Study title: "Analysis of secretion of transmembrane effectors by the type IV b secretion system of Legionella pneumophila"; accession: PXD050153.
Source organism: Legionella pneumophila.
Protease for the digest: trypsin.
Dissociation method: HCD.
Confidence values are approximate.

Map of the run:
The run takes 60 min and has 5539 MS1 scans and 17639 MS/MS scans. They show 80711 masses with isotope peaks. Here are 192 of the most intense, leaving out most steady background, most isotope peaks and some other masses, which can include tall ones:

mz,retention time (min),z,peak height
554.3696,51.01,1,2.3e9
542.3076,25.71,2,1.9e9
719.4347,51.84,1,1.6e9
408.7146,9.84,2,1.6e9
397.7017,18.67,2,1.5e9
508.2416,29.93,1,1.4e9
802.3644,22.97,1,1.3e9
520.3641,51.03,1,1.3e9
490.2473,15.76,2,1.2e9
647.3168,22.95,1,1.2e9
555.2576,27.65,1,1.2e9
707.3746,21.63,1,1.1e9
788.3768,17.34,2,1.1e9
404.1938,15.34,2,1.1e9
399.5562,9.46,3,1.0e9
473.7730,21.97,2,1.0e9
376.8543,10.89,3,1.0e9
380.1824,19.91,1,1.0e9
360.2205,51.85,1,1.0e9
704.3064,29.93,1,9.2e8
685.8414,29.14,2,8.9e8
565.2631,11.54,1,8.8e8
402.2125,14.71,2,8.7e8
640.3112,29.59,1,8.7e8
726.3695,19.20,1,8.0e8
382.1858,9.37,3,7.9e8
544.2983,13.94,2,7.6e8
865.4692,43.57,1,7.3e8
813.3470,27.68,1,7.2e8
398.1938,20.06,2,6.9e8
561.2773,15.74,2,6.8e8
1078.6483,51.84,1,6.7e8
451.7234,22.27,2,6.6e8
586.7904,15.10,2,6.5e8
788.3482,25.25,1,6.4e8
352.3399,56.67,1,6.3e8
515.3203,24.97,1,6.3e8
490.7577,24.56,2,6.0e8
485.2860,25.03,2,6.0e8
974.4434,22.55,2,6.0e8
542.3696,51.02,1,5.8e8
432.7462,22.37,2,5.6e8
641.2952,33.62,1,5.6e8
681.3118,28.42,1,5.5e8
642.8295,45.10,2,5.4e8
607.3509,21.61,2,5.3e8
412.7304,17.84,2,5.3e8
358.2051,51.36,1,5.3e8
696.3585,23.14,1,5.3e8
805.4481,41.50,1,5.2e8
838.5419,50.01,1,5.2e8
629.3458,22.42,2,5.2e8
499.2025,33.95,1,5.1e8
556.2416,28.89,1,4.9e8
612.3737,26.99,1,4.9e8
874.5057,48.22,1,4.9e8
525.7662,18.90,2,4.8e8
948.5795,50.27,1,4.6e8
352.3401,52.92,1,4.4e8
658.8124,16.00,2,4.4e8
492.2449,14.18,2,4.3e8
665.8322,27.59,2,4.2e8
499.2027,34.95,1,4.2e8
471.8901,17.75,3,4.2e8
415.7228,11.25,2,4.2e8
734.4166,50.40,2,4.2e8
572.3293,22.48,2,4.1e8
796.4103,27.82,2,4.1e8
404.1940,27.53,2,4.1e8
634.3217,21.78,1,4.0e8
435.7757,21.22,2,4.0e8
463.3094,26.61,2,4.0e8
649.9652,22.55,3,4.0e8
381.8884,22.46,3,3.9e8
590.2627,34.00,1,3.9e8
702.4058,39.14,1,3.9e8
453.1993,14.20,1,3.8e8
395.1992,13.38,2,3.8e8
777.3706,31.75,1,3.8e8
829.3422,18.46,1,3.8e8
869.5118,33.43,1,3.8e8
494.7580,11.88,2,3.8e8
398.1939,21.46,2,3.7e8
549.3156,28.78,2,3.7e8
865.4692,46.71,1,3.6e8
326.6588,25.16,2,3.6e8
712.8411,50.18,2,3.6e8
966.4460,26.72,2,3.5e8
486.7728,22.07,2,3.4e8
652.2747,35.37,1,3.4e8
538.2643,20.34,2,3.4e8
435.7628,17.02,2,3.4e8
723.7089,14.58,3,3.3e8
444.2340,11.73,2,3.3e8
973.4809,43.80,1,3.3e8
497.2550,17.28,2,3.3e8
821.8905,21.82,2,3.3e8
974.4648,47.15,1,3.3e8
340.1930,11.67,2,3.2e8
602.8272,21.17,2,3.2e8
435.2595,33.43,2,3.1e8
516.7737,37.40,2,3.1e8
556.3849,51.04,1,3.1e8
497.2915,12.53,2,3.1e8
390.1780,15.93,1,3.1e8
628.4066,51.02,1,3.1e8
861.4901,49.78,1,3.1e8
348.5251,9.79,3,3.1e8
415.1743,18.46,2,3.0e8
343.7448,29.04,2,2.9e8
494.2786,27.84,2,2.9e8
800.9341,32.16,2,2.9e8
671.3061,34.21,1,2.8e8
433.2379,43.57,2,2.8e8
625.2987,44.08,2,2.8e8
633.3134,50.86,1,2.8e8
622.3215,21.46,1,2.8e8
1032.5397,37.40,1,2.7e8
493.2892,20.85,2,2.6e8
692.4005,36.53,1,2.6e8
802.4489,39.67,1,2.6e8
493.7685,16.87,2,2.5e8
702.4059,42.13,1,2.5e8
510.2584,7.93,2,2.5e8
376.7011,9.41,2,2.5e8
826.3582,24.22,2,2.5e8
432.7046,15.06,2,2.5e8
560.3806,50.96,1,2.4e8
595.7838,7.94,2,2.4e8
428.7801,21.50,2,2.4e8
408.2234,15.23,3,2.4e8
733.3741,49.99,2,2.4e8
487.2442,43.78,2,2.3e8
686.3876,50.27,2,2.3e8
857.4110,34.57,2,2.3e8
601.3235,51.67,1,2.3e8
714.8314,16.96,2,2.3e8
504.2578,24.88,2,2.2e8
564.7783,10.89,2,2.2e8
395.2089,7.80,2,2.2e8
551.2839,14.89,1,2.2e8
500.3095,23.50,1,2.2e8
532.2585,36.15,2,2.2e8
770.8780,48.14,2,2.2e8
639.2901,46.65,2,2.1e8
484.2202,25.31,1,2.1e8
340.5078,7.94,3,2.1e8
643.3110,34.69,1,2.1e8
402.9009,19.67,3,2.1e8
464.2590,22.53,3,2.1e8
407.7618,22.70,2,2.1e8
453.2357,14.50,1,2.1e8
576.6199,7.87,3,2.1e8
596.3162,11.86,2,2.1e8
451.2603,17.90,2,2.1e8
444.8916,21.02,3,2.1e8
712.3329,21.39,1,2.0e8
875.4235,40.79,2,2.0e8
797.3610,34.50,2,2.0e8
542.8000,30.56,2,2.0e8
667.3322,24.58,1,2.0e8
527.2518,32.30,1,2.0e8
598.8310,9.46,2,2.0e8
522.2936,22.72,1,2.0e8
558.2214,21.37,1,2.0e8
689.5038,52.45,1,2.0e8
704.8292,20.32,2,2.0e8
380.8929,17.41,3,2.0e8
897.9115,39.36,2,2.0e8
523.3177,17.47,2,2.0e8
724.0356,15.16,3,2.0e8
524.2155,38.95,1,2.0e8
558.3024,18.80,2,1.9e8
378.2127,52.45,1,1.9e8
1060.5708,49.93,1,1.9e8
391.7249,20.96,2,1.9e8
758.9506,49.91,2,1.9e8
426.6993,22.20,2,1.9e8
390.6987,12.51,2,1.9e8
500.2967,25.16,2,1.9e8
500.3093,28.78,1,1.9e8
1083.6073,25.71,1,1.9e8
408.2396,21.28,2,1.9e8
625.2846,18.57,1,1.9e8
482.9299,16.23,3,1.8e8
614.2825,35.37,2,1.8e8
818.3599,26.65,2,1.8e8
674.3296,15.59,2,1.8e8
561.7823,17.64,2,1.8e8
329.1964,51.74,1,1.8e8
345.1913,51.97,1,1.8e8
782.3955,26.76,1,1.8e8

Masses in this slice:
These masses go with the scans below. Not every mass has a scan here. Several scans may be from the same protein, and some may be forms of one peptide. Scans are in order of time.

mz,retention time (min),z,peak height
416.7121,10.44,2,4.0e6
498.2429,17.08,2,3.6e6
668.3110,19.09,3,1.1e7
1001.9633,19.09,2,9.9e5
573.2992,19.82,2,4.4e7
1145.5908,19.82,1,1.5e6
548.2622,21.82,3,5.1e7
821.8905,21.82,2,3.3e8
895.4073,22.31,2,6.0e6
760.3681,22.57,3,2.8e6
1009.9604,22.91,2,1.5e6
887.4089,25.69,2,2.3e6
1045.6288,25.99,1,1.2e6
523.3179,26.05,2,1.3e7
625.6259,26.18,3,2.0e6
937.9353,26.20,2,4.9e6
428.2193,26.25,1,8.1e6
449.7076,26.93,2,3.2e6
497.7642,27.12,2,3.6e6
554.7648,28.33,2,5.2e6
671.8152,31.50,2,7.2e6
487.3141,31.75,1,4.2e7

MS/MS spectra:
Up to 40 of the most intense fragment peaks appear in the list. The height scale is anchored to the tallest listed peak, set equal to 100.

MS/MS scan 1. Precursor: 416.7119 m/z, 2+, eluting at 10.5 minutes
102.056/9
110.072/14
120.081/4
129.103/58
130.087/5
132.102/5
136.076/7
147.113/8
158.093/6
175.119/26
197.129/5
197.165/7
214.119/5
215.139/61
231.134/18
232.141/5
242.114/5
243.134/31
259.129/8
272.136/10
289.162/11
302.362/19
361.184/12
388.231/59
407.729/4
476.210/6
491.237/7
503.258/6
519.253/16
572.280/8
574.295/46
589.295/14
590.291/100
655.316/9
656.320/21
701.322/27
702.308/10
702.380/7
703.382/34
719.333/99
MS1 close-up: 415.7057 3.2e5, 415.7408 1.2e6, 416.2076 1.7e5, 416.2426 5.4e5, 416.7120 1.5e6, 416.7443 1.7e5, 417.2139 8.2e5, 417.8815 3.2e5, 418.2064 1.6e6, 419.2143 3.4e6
Peaks accounted for: 175.12 y1 | 289.16 y2 | 388.23 y3 | 503.26 y4 | 590.29 y5 | 719.33 y6 | 243.13 b2 | 158.09 y1-NH3 | 272.14 y2-NH3 | 572.28 y5-H2O | 701.32 y6-H2O | 702.31 y6-NH3 | 215.14 a2 | 214.12 internal VN | 102.06 imm. E
ID: IESDVNR
Confidence: 0.98
Next best: n/a

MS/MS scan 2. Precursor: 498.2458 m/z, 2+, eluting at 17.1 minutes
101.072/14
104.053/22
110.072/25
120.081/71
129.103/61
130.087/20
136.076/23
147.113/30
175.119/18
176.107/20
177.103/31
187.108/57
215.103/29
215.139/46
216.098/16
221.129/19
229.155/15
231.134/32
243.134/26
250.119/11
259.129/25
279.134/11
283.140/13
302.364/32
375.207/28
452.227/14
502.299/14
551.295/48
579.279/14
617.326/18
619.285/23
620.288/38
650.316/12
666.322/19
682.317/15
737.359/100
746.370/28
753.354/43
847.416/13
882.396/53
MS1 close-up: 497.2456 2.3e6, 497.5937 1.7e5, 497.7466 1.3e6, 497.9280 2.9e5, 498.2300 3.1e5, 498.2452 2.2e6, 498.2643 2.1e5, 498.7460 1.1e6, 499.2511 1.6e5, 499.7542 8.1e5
Relative to scan 1, the neutral mass is about 163.07 Da heavier. Shared peaks include scan 1's b2. Moved by the same mass: that scan's y2 to 452.23 (y3 here), y3 to 551.30 (y4 here), y4 to 666.32 (y5 here), y5 to 753.35 (y6 here), y6 to 882.40 (y7 here).
Peaks accounted for: 452.23 y3 | 551.30 y4 | 666.32 y5 | 753.35 y6 | 882.40 y7 | 243.13 b2 | 215.14 a2 | 136.08 imm. Y
ID: IESDVNRY
Confidence: 0.99
Next best: n/a

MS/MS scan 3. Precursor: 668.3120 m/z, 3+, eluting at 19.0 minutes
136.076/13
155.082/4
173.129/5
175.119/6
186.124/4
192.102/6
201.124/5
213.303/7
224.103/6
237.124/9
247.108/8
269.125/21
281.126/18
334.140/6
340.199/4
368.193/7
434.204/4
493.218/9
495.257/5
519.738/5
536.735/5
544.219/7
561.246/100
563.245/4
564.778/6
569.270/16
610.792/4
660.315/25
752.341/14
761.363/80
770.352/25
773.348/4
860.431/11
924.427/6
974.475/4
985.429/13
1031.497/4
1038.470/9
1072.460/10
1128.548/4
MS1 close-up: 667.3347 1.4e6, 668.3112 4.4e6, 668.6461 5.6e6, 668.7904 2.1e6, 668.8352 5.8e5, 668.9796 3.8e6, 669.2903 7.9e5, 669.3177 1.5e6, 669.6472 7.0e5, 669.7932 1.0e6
Peaks accounted for: 175.12 y1 | 561.25 y4 | 281.13 y4^2 | 660.32 y5 | 761.36 y6 | 860.43 y7 | 974.48 y8 | 1031.50 y9 | 1128.55 y10 | 564.78 y10^2 | 544.22 y4-NH3 | 155.08 internal GP | 173.13 internal VT-CO | 201.12 internal VT | 269.13 internal PGN | 368.19 internal PGNV
ID: AGTMGPVC[Carbamidomethyl]TPGNVTVPC[Carbamidomethyl]ER
Confidence: 0.90
Next best: n/a

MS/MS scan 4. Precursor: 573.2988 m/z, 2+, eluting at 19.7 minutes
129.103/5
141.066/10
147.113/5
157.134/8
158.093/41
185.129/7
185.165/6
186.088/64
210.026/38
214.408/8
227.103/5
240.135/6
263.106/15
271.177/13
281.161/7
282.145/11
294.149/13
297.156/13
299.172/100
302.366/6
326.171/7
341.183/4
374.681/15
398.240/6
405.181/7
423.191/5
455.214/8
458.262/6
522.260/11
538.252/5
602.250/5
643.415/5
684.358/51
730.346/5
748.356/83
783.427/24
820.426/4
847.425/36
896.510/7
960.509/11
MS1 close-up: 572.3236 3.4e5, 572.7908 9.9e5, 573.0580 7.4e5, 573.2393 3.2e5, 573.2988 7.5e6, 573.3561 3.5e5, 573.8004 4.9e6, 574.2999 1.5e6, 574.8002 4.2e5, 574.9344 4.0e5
Peaks accounted for: 147.11 y1 | 294.15 y2 | 423.19 y3 | 522.26 y4 | 748.36 y6 | 374.68 y6^2 | 847.43 y7 | 960.51 y8 | 186.09 b2 | 299.17 b3 | 398.24 b4 | 129.10 y1-H2O | 405.18 y3-H2O | 458.26 y4-CH4SO | 684.36 y6-CH4SO | 730.35 y6-H2O | 783.43 y7-CH4SO | 896.51 y8-CH4SO | 281.16 b3-H2O | 282.15 b3-NH3 | 158.09 a2 | 271.18 a3 | 157.13 internal AI-CO | 185.13 internal AI | 227.10 internal PE | 326.17 internal VPE | 455.21 internal PEVE | 602.25 internal PEVEM[Oxidation]
ID: NAIVPEVEM[Oxidation]K
Confidence: 0.99
Next best: n/a

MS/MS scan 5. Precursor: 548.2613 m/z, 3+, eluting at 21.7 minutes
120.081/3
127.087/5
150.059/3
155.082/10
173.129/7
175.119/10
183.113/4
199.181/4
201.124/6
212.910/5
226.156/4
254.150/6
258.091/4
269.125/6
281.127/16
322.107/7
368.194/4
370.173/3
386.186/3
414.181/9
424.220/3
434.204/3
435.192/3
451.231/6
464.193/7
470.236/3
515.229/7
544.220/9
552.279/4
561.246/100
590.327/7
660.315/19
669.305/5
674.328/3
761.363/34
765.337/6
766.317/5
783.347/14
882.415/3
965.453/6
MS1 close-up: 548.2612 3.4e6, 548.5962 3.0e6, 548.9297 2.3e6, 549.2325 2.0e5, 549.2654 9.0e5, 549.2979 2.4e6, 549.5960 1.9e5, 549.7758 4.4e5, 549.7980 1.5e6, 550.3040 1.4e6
Relative to scan 3, the neutral mass is about 360.15 Da lighter. The peaks in common include scan 3's y1, y4, y4^2, y5 and y6.
Peaks accounted for: 175.12 y1 | 464.19 y3 | 561.25 y4 | 281.13 y4^2 | 660.32 y5 | 761.36 y6 | 155.08 b2 | 254.15 b3 | 414.18 b4 | 515.23 b5 | 669.31 b7 | 783.35 b8 | 882.42 b9 | 544.22 y4-NH3 | 765.34 b8-H2O | 766.32 b8-NH3 | 965.45 b10-H2O | 127.09 a2 | 226.16 a3 | 386.19 a4 | 173.13 internal VT-CO | 183.11 internal VT-H2O | 201.12 internal VT | 258.09 internal PC[Carbamidomethyl] | 269.13 internal PGN | 368.19 internal PGNV | 370.17 internal TPGN
ID: GPVC[Carbamidomethyl]TPGNVTVPC[Carbamidomethyl]ER
Confidence: 0.99
Next best: n/a

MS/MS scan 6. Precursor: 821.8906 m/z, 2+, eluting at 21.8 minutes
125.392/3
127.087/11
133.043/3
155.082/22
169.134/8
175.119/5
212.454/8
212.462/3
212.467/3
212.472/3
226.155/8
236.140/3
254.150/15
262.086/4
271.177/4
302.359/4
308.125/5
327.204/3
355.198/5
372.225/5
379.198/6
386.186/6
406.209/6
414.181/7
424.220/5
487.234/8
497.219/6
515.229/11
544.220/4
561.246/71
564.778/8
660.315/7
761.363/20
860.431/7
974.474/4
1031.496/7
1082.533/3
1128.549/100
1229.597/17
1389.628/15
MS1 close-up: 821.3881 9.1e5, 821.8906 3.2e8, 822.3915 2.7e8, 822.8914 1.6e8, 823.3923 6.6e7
The same neutral mass as scan 5, at another charge and at about the same time. The peaks in common include scan 5's b2, b3, b4, b5, y1, y4, y5 and y6.
Peaks accounted for: 175.12 y1 | 561.25 y4 | 660.32 y5 | 761.36 y6 | 860.43 y7 | 974.47 y8 | 1031.50 y9 | 1128.55 y10 | 564.78 y10^2 | 1229.60 y11 | 1389.63 y12 | 155.08 b2 | 254.15 b3 | 414.18 b4 | 515.23 b5 | 1082.53 b11 | 544.22 y4-NH3 | 236.14 b3-H2O | 497.22 b5-H2O | 127.09 a2 | 226.16 a3 | 386.19 a4 | 487.23 a5 | 262.09 internal C[Carbamidomethyl]T | 133.04 imm. C(cam)
ID: GPVC[Carbamidomethyl]TPGNVTVPC[Carbamidomethyl]ER
Confidence: 0.99
Next best: n/a

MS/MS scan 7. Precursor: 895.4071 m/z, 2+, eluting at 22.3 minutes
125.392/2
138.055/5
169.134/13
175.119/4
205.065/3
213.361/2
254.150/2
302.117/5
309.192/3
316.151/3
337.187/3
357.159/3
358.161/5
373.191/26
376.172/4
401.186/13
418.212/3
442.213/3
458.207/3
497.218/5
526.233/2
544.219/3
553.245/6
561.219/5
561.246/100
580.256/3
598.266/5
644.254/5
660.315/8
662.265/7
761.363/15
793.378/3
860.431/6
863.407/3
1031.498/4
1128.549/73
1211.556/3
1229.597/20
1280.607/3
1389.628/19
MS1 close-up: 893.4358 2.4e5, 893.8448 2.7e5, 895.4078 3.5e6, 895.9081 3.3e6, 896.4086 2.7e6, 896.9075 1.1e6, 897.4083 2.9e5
Against scan 6, the neutral mass is about 147.03 Da heavier. Recurring here: scan 6's y4, y5, y6, y7, y9, y10, y11 and y12. Shifted by that mass: that scan's b2 to 302.12 (b3 here), b3 to 401.19 (b4 here), b4 to 561.22 (b5 here), b5 to 662.27 (b6 here).
Peaks accounted for: 175.12 y1 | 561.25 y4 | 660.32 y5 | 761.36 y6 | 860.43 y7 | 1031.50 y9 | 1128.55 y10 | 1229.60 y11 | 1389.63 y12 | 793.38 y14^2 | 205.07 b2 | 302.12 b3 | 401.19 b4 | 561.22 b5 | 662.27 b6 | 544.22 y4-NH3 | 337.19 b4-CH4SO | 497.22 b5-CH4SO | 598.27 b6-CH4SO | 644.25 b6-H2O | 1211.56 b12-H2O | 373.19 a4 | 863.41 parent-CH4SO^2 | 254.15 internal GPV | 357.16 internal PVC[Carbamidomethyl] | 458.21 internal PVC[Carbamidomethyl]T
ID: M[Oxidation]GPVC[Carbamidomethyl]TPGNVTVPC[Carbamidomethyl]ER
Confidence: 0.99
Next best: n/a

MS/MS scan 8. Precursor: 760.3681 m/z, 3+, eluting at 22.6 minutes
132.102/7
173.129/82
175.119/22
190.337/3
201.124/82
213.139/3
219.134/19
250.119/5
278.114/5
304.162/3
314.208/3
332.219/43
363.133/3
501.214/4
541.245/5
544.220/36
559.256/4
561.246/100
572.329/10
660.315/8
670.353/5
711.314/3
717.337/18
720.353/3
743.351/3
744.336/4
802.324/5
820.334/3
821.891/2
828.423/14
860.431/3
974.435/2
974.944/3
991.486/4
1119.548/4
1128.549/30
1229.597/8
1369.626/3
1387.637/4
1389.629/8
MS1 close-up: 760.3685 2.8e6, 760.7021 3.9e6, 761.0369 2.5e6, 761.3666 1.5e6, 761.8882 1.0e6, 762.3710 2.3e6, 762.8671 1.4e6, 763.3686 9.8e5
Compared with scan 7, the neutral mass is about 489.28 Da heavier. The peaks in common include that scan's y1, y4, y5, y7, y10, y11 and y12.
Peaks accounted for: 175.12 y1 | 304.16 y2 | 561.25 y4 | 660.32 y5 | 860.43 y7 | 1128.55 y10 | 1229.60 y11 | 1389.63 y12 | 821.89 y15^2 | 974.44 y18^2 | 544.22 y4-NH3 | 743.35 y6-H2O | 744.34 y6-NH3 | 173.13 internal VT-CO | 201.12 internal VT | 363.13 internal GTM[Oxidation]G | 974.94 y18^2 M+1
ID: LFAGTM[Oxidation]GPVC[Carbamidomethyl]TPGNVTVPC[Carbamidomethyl]ER
Confidence: 0.90
Next best: n/a

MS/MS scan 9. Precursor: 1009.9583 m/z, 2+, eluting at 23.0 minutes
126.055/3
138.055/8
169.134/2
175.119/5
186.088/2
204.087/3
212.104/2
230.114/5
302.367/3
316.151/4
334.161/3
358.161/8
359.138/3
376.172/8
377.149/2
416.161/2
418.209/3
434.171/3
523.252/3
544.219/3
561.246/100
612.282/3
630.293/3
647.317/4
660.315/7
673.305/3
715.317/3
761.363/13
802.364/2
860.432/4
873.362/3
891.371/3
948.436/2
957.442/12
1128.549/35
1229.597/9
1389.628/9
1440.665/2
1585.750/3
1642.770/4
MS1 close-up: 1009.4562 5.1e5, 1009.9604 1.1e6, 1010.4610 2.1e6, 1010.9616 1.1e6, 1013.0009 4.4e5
Against scan 3, the neutral mass is about 15.99 Da heavier. Recurring here: that scan's y1, y4, y5, y6, y7 and y10.
Peaks accounted for: 175.12 y1 | 561.25 y4 | 660.32 y5 | 761.36 y6 | 860.43 y7 | 1128.55 y10 | 1229.60 y11 | 1389.63 y12 | 1585.75 y14 | 1642.77 y15 | 230.11 b3 | 377.15 b4 | 434.17 b5 | 630.29 b7 | 891.37 b9 | 544.22 y4-NH3 | 957.44 y8-NH3 | 212.10 b3-H2O | 359.14 b4-H2O | 416.16 b5-H2O | 612.28 b7-H2O | 873.36 b9-H2O | 1440.67 b15-H2O
ID: AGTM[Oxidation]GPVC[Carbamidomethyl]TPGNVTVPC[Carbamidomethyl]ER
Confidence: 0.99
Next best: n/a

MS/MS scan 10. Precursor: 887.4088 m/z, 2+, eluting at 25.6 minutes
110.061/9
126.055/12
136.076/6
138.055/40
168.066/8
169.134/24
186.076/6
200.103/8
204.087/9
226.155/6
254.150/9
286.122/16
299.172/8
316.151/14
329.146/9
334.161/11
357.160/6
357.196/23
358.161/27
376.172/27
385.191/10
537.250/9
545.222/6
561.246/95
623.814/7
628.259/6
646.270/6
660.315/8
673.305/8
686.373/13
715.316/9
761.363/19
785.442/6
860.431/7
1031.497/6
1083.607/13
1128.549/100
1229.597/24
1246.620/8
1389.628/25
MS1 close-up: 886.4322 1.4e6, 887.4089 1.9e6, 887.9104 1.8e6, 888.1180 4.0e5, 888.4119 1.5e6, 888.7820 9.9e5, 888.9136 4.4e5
Compared with scan 7, the neutral mass is about 16.00 Da lighter. Recurring here: that scan's y4, y5, y6, y7, y9, y10, y11 and y12. Shifted by that mass: scan 7's b3 to 286.12, b4 to 385.19, b5 to 545.22, b6 to 646.27.
Peaks accounted for: 561.25 y4 | 660.32 y5 | 761.36 y6 | 860.43 y7 | 1031.50 y9 | 1128.55 y10 | 1229.60 y11 | 1389.63 y12 | 286.12 b3 | 385.19 b4 | 545.22 b5 | 646.27 b6 | 628.26 b6-H2O | 357.20 a4 | 254.15 internal GPV | 357.16 internal PVC[Carbamidomethyl]
ID: MGPVC[Carbamidomethyl]TPGNVTVPC[Carbamidomethyl]ER
Confidence: 0.99
Next best: n/a

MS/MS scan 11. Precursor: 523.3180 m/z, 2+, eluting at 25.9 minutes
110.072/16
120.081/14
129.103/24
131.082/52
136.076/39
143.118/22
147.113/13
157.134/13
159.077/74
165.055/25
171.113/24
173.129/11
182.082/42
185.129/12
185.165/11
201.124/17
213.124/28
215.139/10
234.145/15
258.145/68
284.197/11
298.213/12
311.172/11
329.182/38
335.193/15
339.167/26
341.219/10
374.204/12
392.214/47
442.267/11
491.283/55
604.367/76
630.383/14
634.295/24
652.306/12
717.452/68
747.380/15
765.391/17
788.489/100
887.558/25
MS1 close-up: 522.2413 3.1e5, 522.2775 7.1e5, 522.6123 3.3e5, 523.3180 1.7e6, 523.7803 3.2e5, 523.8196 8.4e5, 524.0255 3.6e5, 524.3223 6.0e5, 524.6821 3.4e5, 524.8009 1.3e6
Peaks accounted for: 147.11 y1 | 234.15 y2 | 335.19 y3 | 392.21 y4 | 491.28 y5 | 604.37 y6 | 717.45 y7 | 788.49 y8 | 887.56 y9 | 159.08 b2 | 258.15 b3 | 329.18 b4 | 442.27 b5 | 129.10 y1-H2O | 374.20 y4-H2O | 311.17 b4-H2O | 131.08 a2 | 143.12 internal AV-CO | 157.13 internal AI-CO | 171.11 internal AV | 185.13 internal AI | 284.20 internal VAI | 298.21 internal AIL
ID: SAVAILVGTSK
Confidence: 0.99
Next best: n/a

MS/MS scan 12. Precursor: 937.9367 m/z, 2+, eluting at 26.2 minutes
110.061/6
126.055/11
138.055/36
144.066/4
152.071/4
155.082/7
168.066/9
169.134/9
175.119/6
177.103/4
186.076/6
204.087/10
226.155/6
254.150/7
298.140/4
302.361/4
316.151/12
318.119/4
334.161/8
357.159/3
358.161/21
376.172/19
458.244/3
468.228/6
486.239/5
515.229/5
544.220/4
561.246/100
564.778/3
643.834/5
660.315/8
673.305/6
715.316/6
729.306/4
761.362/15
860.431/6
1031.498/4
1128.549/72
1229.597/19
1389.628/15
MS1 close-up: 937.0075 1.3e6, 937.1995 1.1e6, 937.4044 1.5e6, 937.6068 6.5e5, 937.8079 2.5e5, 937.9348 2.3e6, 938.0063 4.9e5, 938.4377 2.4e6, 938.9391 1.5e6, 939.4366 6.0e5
Compared with scan 10, this peptide measures about 101.06 Da heavier. Recurring here: scan 10's y4, y5, y6, y7, y9, y10, y11 and y12. Shifted by that mass: that scan's b4 to 486.24 (b5 here).
Peaks accounted for: 175.12 y1 | 561.25 y4 | 660.32 y5 | 761.36 y6 | 860.43 y7 | 1031.50 y9 | 1128.55 y10 | 564.78 y10^2 | 1229.60 y11 | 1389.63 y12 | 486.24 b5 | 544.22 y4-NH3 | 468.23 b5-H2O | 729.31 b7-H2O | 458.24 a5 | 155.08 internal GP | 254.15 internal GPV | 357.16 internal PVC[Carbamidomethyl]
ID: TMGPVC[Carbamidomethyl]TPGNVTVPC[Carbamidomethyl]ER
Confidence: 0.99
Next best: n/a

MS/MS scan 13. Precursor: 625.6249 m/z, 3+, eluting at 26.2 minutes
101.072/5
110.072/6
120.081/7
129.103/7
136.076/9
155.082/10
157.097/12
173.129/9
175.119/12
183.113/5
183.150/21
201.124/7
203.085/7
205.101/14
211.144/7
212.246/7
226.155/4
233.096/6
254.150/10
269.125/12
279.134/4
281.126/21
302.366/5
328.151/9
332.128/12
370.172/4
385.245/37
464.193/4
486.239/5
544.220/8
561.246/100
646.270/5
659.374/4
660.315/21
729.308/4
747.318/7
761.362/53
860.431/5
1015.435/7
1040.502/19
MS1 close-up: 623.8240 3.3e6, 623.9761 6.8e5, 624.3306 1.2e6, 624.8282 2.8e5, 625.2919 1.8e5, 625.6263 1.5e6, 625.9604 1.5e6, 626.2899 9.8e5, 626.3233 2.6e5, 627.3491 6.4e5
Same neutral mass as scan 12, at another charge and at about the same time. The peaks in common include scan 12's b5, y1, y4, y5, y6 and y7.
Peaks accounted for: 175.12 y1 | 464.19 y3 | 561.25 y4 | 281.13 y4^2 | 660.32 y5 | 761.36 y6 | 860.43 y7 | 233.10 b2 | 486.24 b5 | 646.27 b6 | 747.32 b7 | 1015.44 b10 | 544.22 y4-NH3 | 729.31 b7-H2O | 205.10 a2 | 155.08 internal GP | 173.13 internal VT-CO | 183.11 internal VT-H2O | 201.12 internal VT | 254.15 internal GPV | 269.13 internal PGN | 370.17 internal TPGN
ID: TMGPVC[Carbamidomethyl]TPGNVTVPC[Carbamidomethyl]ER
Confidence: 0.99
Next best: n/a

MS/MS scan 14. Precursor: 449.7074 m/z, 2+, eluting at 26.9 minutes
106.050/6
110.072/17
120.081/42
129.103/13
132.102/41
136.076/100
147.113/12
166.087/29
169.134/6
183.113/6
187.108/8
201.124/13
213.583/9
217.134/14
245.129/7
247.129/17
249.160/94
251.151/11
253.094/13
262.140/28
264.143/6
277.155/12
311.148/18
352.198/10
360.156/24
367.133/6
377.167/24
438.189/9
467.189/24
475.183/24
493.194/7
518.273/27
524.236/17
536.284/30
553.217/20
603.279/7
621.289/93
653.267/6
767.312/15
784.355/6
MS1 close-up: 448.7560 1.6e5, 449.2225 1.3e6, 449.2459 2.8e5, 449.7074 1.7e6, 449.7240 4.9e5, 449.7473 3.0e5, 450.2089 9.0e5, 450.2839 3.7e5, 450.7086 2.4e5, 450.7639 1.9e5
Peaks accounted for: 132.10 y1 | 247.13 y2 | 438.19 b3 | 553.22 b4 | 767.31 b6 | 110.07 imm. H
ID: NWHDVDL
Confidence: 0.85
Next best: n/a

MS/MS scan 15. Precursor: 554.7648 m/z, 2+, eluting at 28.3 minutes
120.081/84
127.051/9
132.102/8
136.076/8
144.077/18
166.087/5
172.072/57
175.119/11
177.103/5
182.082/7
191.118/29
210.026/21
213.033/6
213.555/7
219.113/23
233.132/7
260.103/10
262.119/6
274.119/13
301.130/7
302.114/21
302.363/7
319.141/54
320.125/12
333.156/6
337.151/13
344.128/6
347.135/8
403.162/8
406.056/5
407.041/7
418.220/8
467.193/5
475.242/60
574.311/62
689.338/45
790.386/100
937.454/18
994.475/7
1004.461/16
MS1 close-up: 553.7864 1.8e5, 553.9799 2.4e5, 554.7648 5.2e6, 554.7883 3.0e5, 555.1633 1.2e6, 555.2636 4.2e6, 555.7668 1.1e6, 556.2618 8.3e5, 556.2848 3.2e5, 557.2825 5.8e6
Peaks accounted for: 175.12 y1 | 418.22 y3 | 475.24 y4 | 574.31 y5 | 689.34 y6 | 790.39 y7 | 937.45 y8 | 994.48 y9 | 172.07 b2 | 319.14 b3 | 301.13 b3-H2O | 302.11 b3-NH3 | 403.16 b4-NH3 | 144.08 a2 | 120.08 imm. F
ID: NGFTDVGGWR
Confidence: 0.99
Next best: n/a

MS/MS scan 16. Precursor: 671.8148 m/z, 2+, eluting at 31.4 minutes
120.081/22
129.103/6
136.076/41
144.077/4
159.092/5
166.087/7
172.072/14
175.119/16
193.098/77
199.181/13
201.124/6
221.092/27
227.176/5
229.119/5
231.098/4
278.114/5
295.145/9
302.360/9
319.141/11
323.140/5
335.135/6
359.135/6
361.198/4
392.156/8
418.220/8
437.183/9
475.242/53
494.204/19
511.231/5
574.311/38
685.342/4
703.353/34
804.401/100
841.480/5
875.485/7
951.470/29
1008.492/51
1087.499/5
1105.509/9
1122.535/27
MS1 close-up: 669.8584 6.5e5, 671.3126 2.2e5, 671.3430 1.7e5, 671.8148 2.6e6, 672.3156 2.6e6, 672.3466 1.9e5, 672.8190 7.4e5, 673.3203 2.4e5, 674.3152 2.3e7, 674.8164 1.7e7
Peaks accounted for: 175.12 y1 | 361.20 y2 | 703.35 y6 | 804.40 y7 | 951.47 y8 | 1008.49 y9 | 1122.54 y10 | 221.09 b2 | 335.14 b3 | 392.16 b4 | 685.34 y6-H2O | 1105.51 y10-NH3 | 193.10 a2 | 144.08 internal NG-CO | 172.07 internal NG | 278.11 internal YN | 319.14 internal NGF | 120.08 imm. F | 136.08 imm. Y | 159.09 imm. W
ID: GYNGFTDVGAWR
Confidence: 0.98
Next best: n/a

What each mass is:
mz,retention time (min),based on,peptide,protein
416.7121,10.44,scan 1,IESDVNR,a variant or close relative of Major outer membrane protein (Q5ZRC1)
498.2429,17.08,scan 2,IESDVNRY,a variant or close relative of Major outer membrane protein (Q5ZRC1)
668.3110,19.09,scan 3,AGTMGPVC[Carbamidomethyl]TPGNVTVPC[Carbamidomethyl]ER,Major outer membrane protein (Q5ZRC1)
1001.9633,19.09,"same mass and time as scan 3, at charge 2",AGTMGPVC[Carbamidomethyl]TPGNVTVPC[Carbamidomethyl]ER,Major outer membrane protein (Q5ZRC1)
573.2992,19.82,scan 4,NAIVPEVEM[Oxidation]K,a variant or close relative of Major outer membrane protein (Q5ZRC1)
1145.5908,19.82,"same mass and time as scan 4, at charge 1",NAIVPEVEM[Oxidation]K,a variant or close relative of Major outer membrane protein (Q5ZRC1)
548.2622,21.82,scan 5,GPVC[Carbamidomethyl]TPGNVTVPC[Carbamidomethyl]ER,Major outer membrane protein (Q5ZRC1)
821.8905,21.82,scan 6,GPVC[Carbamidomethyl]TPGNVTVPC[Carbamidomethyl]ER,Major outer membrane protein (Q5ZRC1)
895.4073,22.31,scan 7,M[Oxidation]GPVC[Carbamidomethyl]TPGNVTVPC[Carbamidomethyl]ER,Major outer membrane protein (Q5ZRC1)
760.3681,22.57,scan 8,LFAGTM[Oxidation]GPVC[Carbamidomethyl]TPGNVTVPC[Carbamidomethyl]ER,a variant or close relative of Major outer membrane protein (Q5ZRC1)
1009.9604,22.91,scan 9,AGTM[Oxidation]GPVC[Carbamidomethyl]TPGNVTVPC[Carbamidomethyl]ER,Major outer membrane protein (Q5ZRC1)
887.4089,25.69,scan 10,MGPVC[Carbamidomethyl]TPGNVTVPC[Carbamidomethyl]ER,Major outer membrane protein (Q5ZRC1)
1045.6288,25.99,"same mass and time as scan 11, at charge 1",SAVAILVGTSK,a variant or close relative of Major outer membrane protein (Q5ZRC1)
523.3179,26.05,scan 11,SAVAILVGTSK,a variant or close relative of Major outer membrane protein (Q5ZRC1)
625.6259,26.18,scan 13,TMGPVC[Carbamidomethyl]TPGNVTVPC[Carbamidomethyl]ER,Major outer membrane protein (Q5ZRC1)
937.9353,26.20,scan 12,TMGPVC[Carbamidomethyl]TPGNVTVPC[Carbamidomethyl]ER,Major outer membrane protein (Q5ZRC1)
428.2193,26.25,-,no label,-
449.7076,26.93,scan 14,NWHDVDL,a variant or close relative of Major outer membrane protein (Q5ZRC1)
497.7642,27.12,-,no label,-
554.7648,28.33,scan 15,NGFTDVGGWR,a variant or close relative of Major outer membrane protein (Q5ZRC1)
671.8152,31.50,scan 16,GYNGFTDVGAWR,a variant or close relative of Major outer membrane protein (Q5ZRC1)
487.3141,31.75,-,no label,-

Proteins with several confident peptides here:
- Scans 1, 2, 3, 4, 5, 6, 7, 8, 9, 10, 11, 12, 13, 14, 15 and 16: 12 peptides of Major outer membrane protein (lpg2961, Q5ZRC1) or of its close relatives.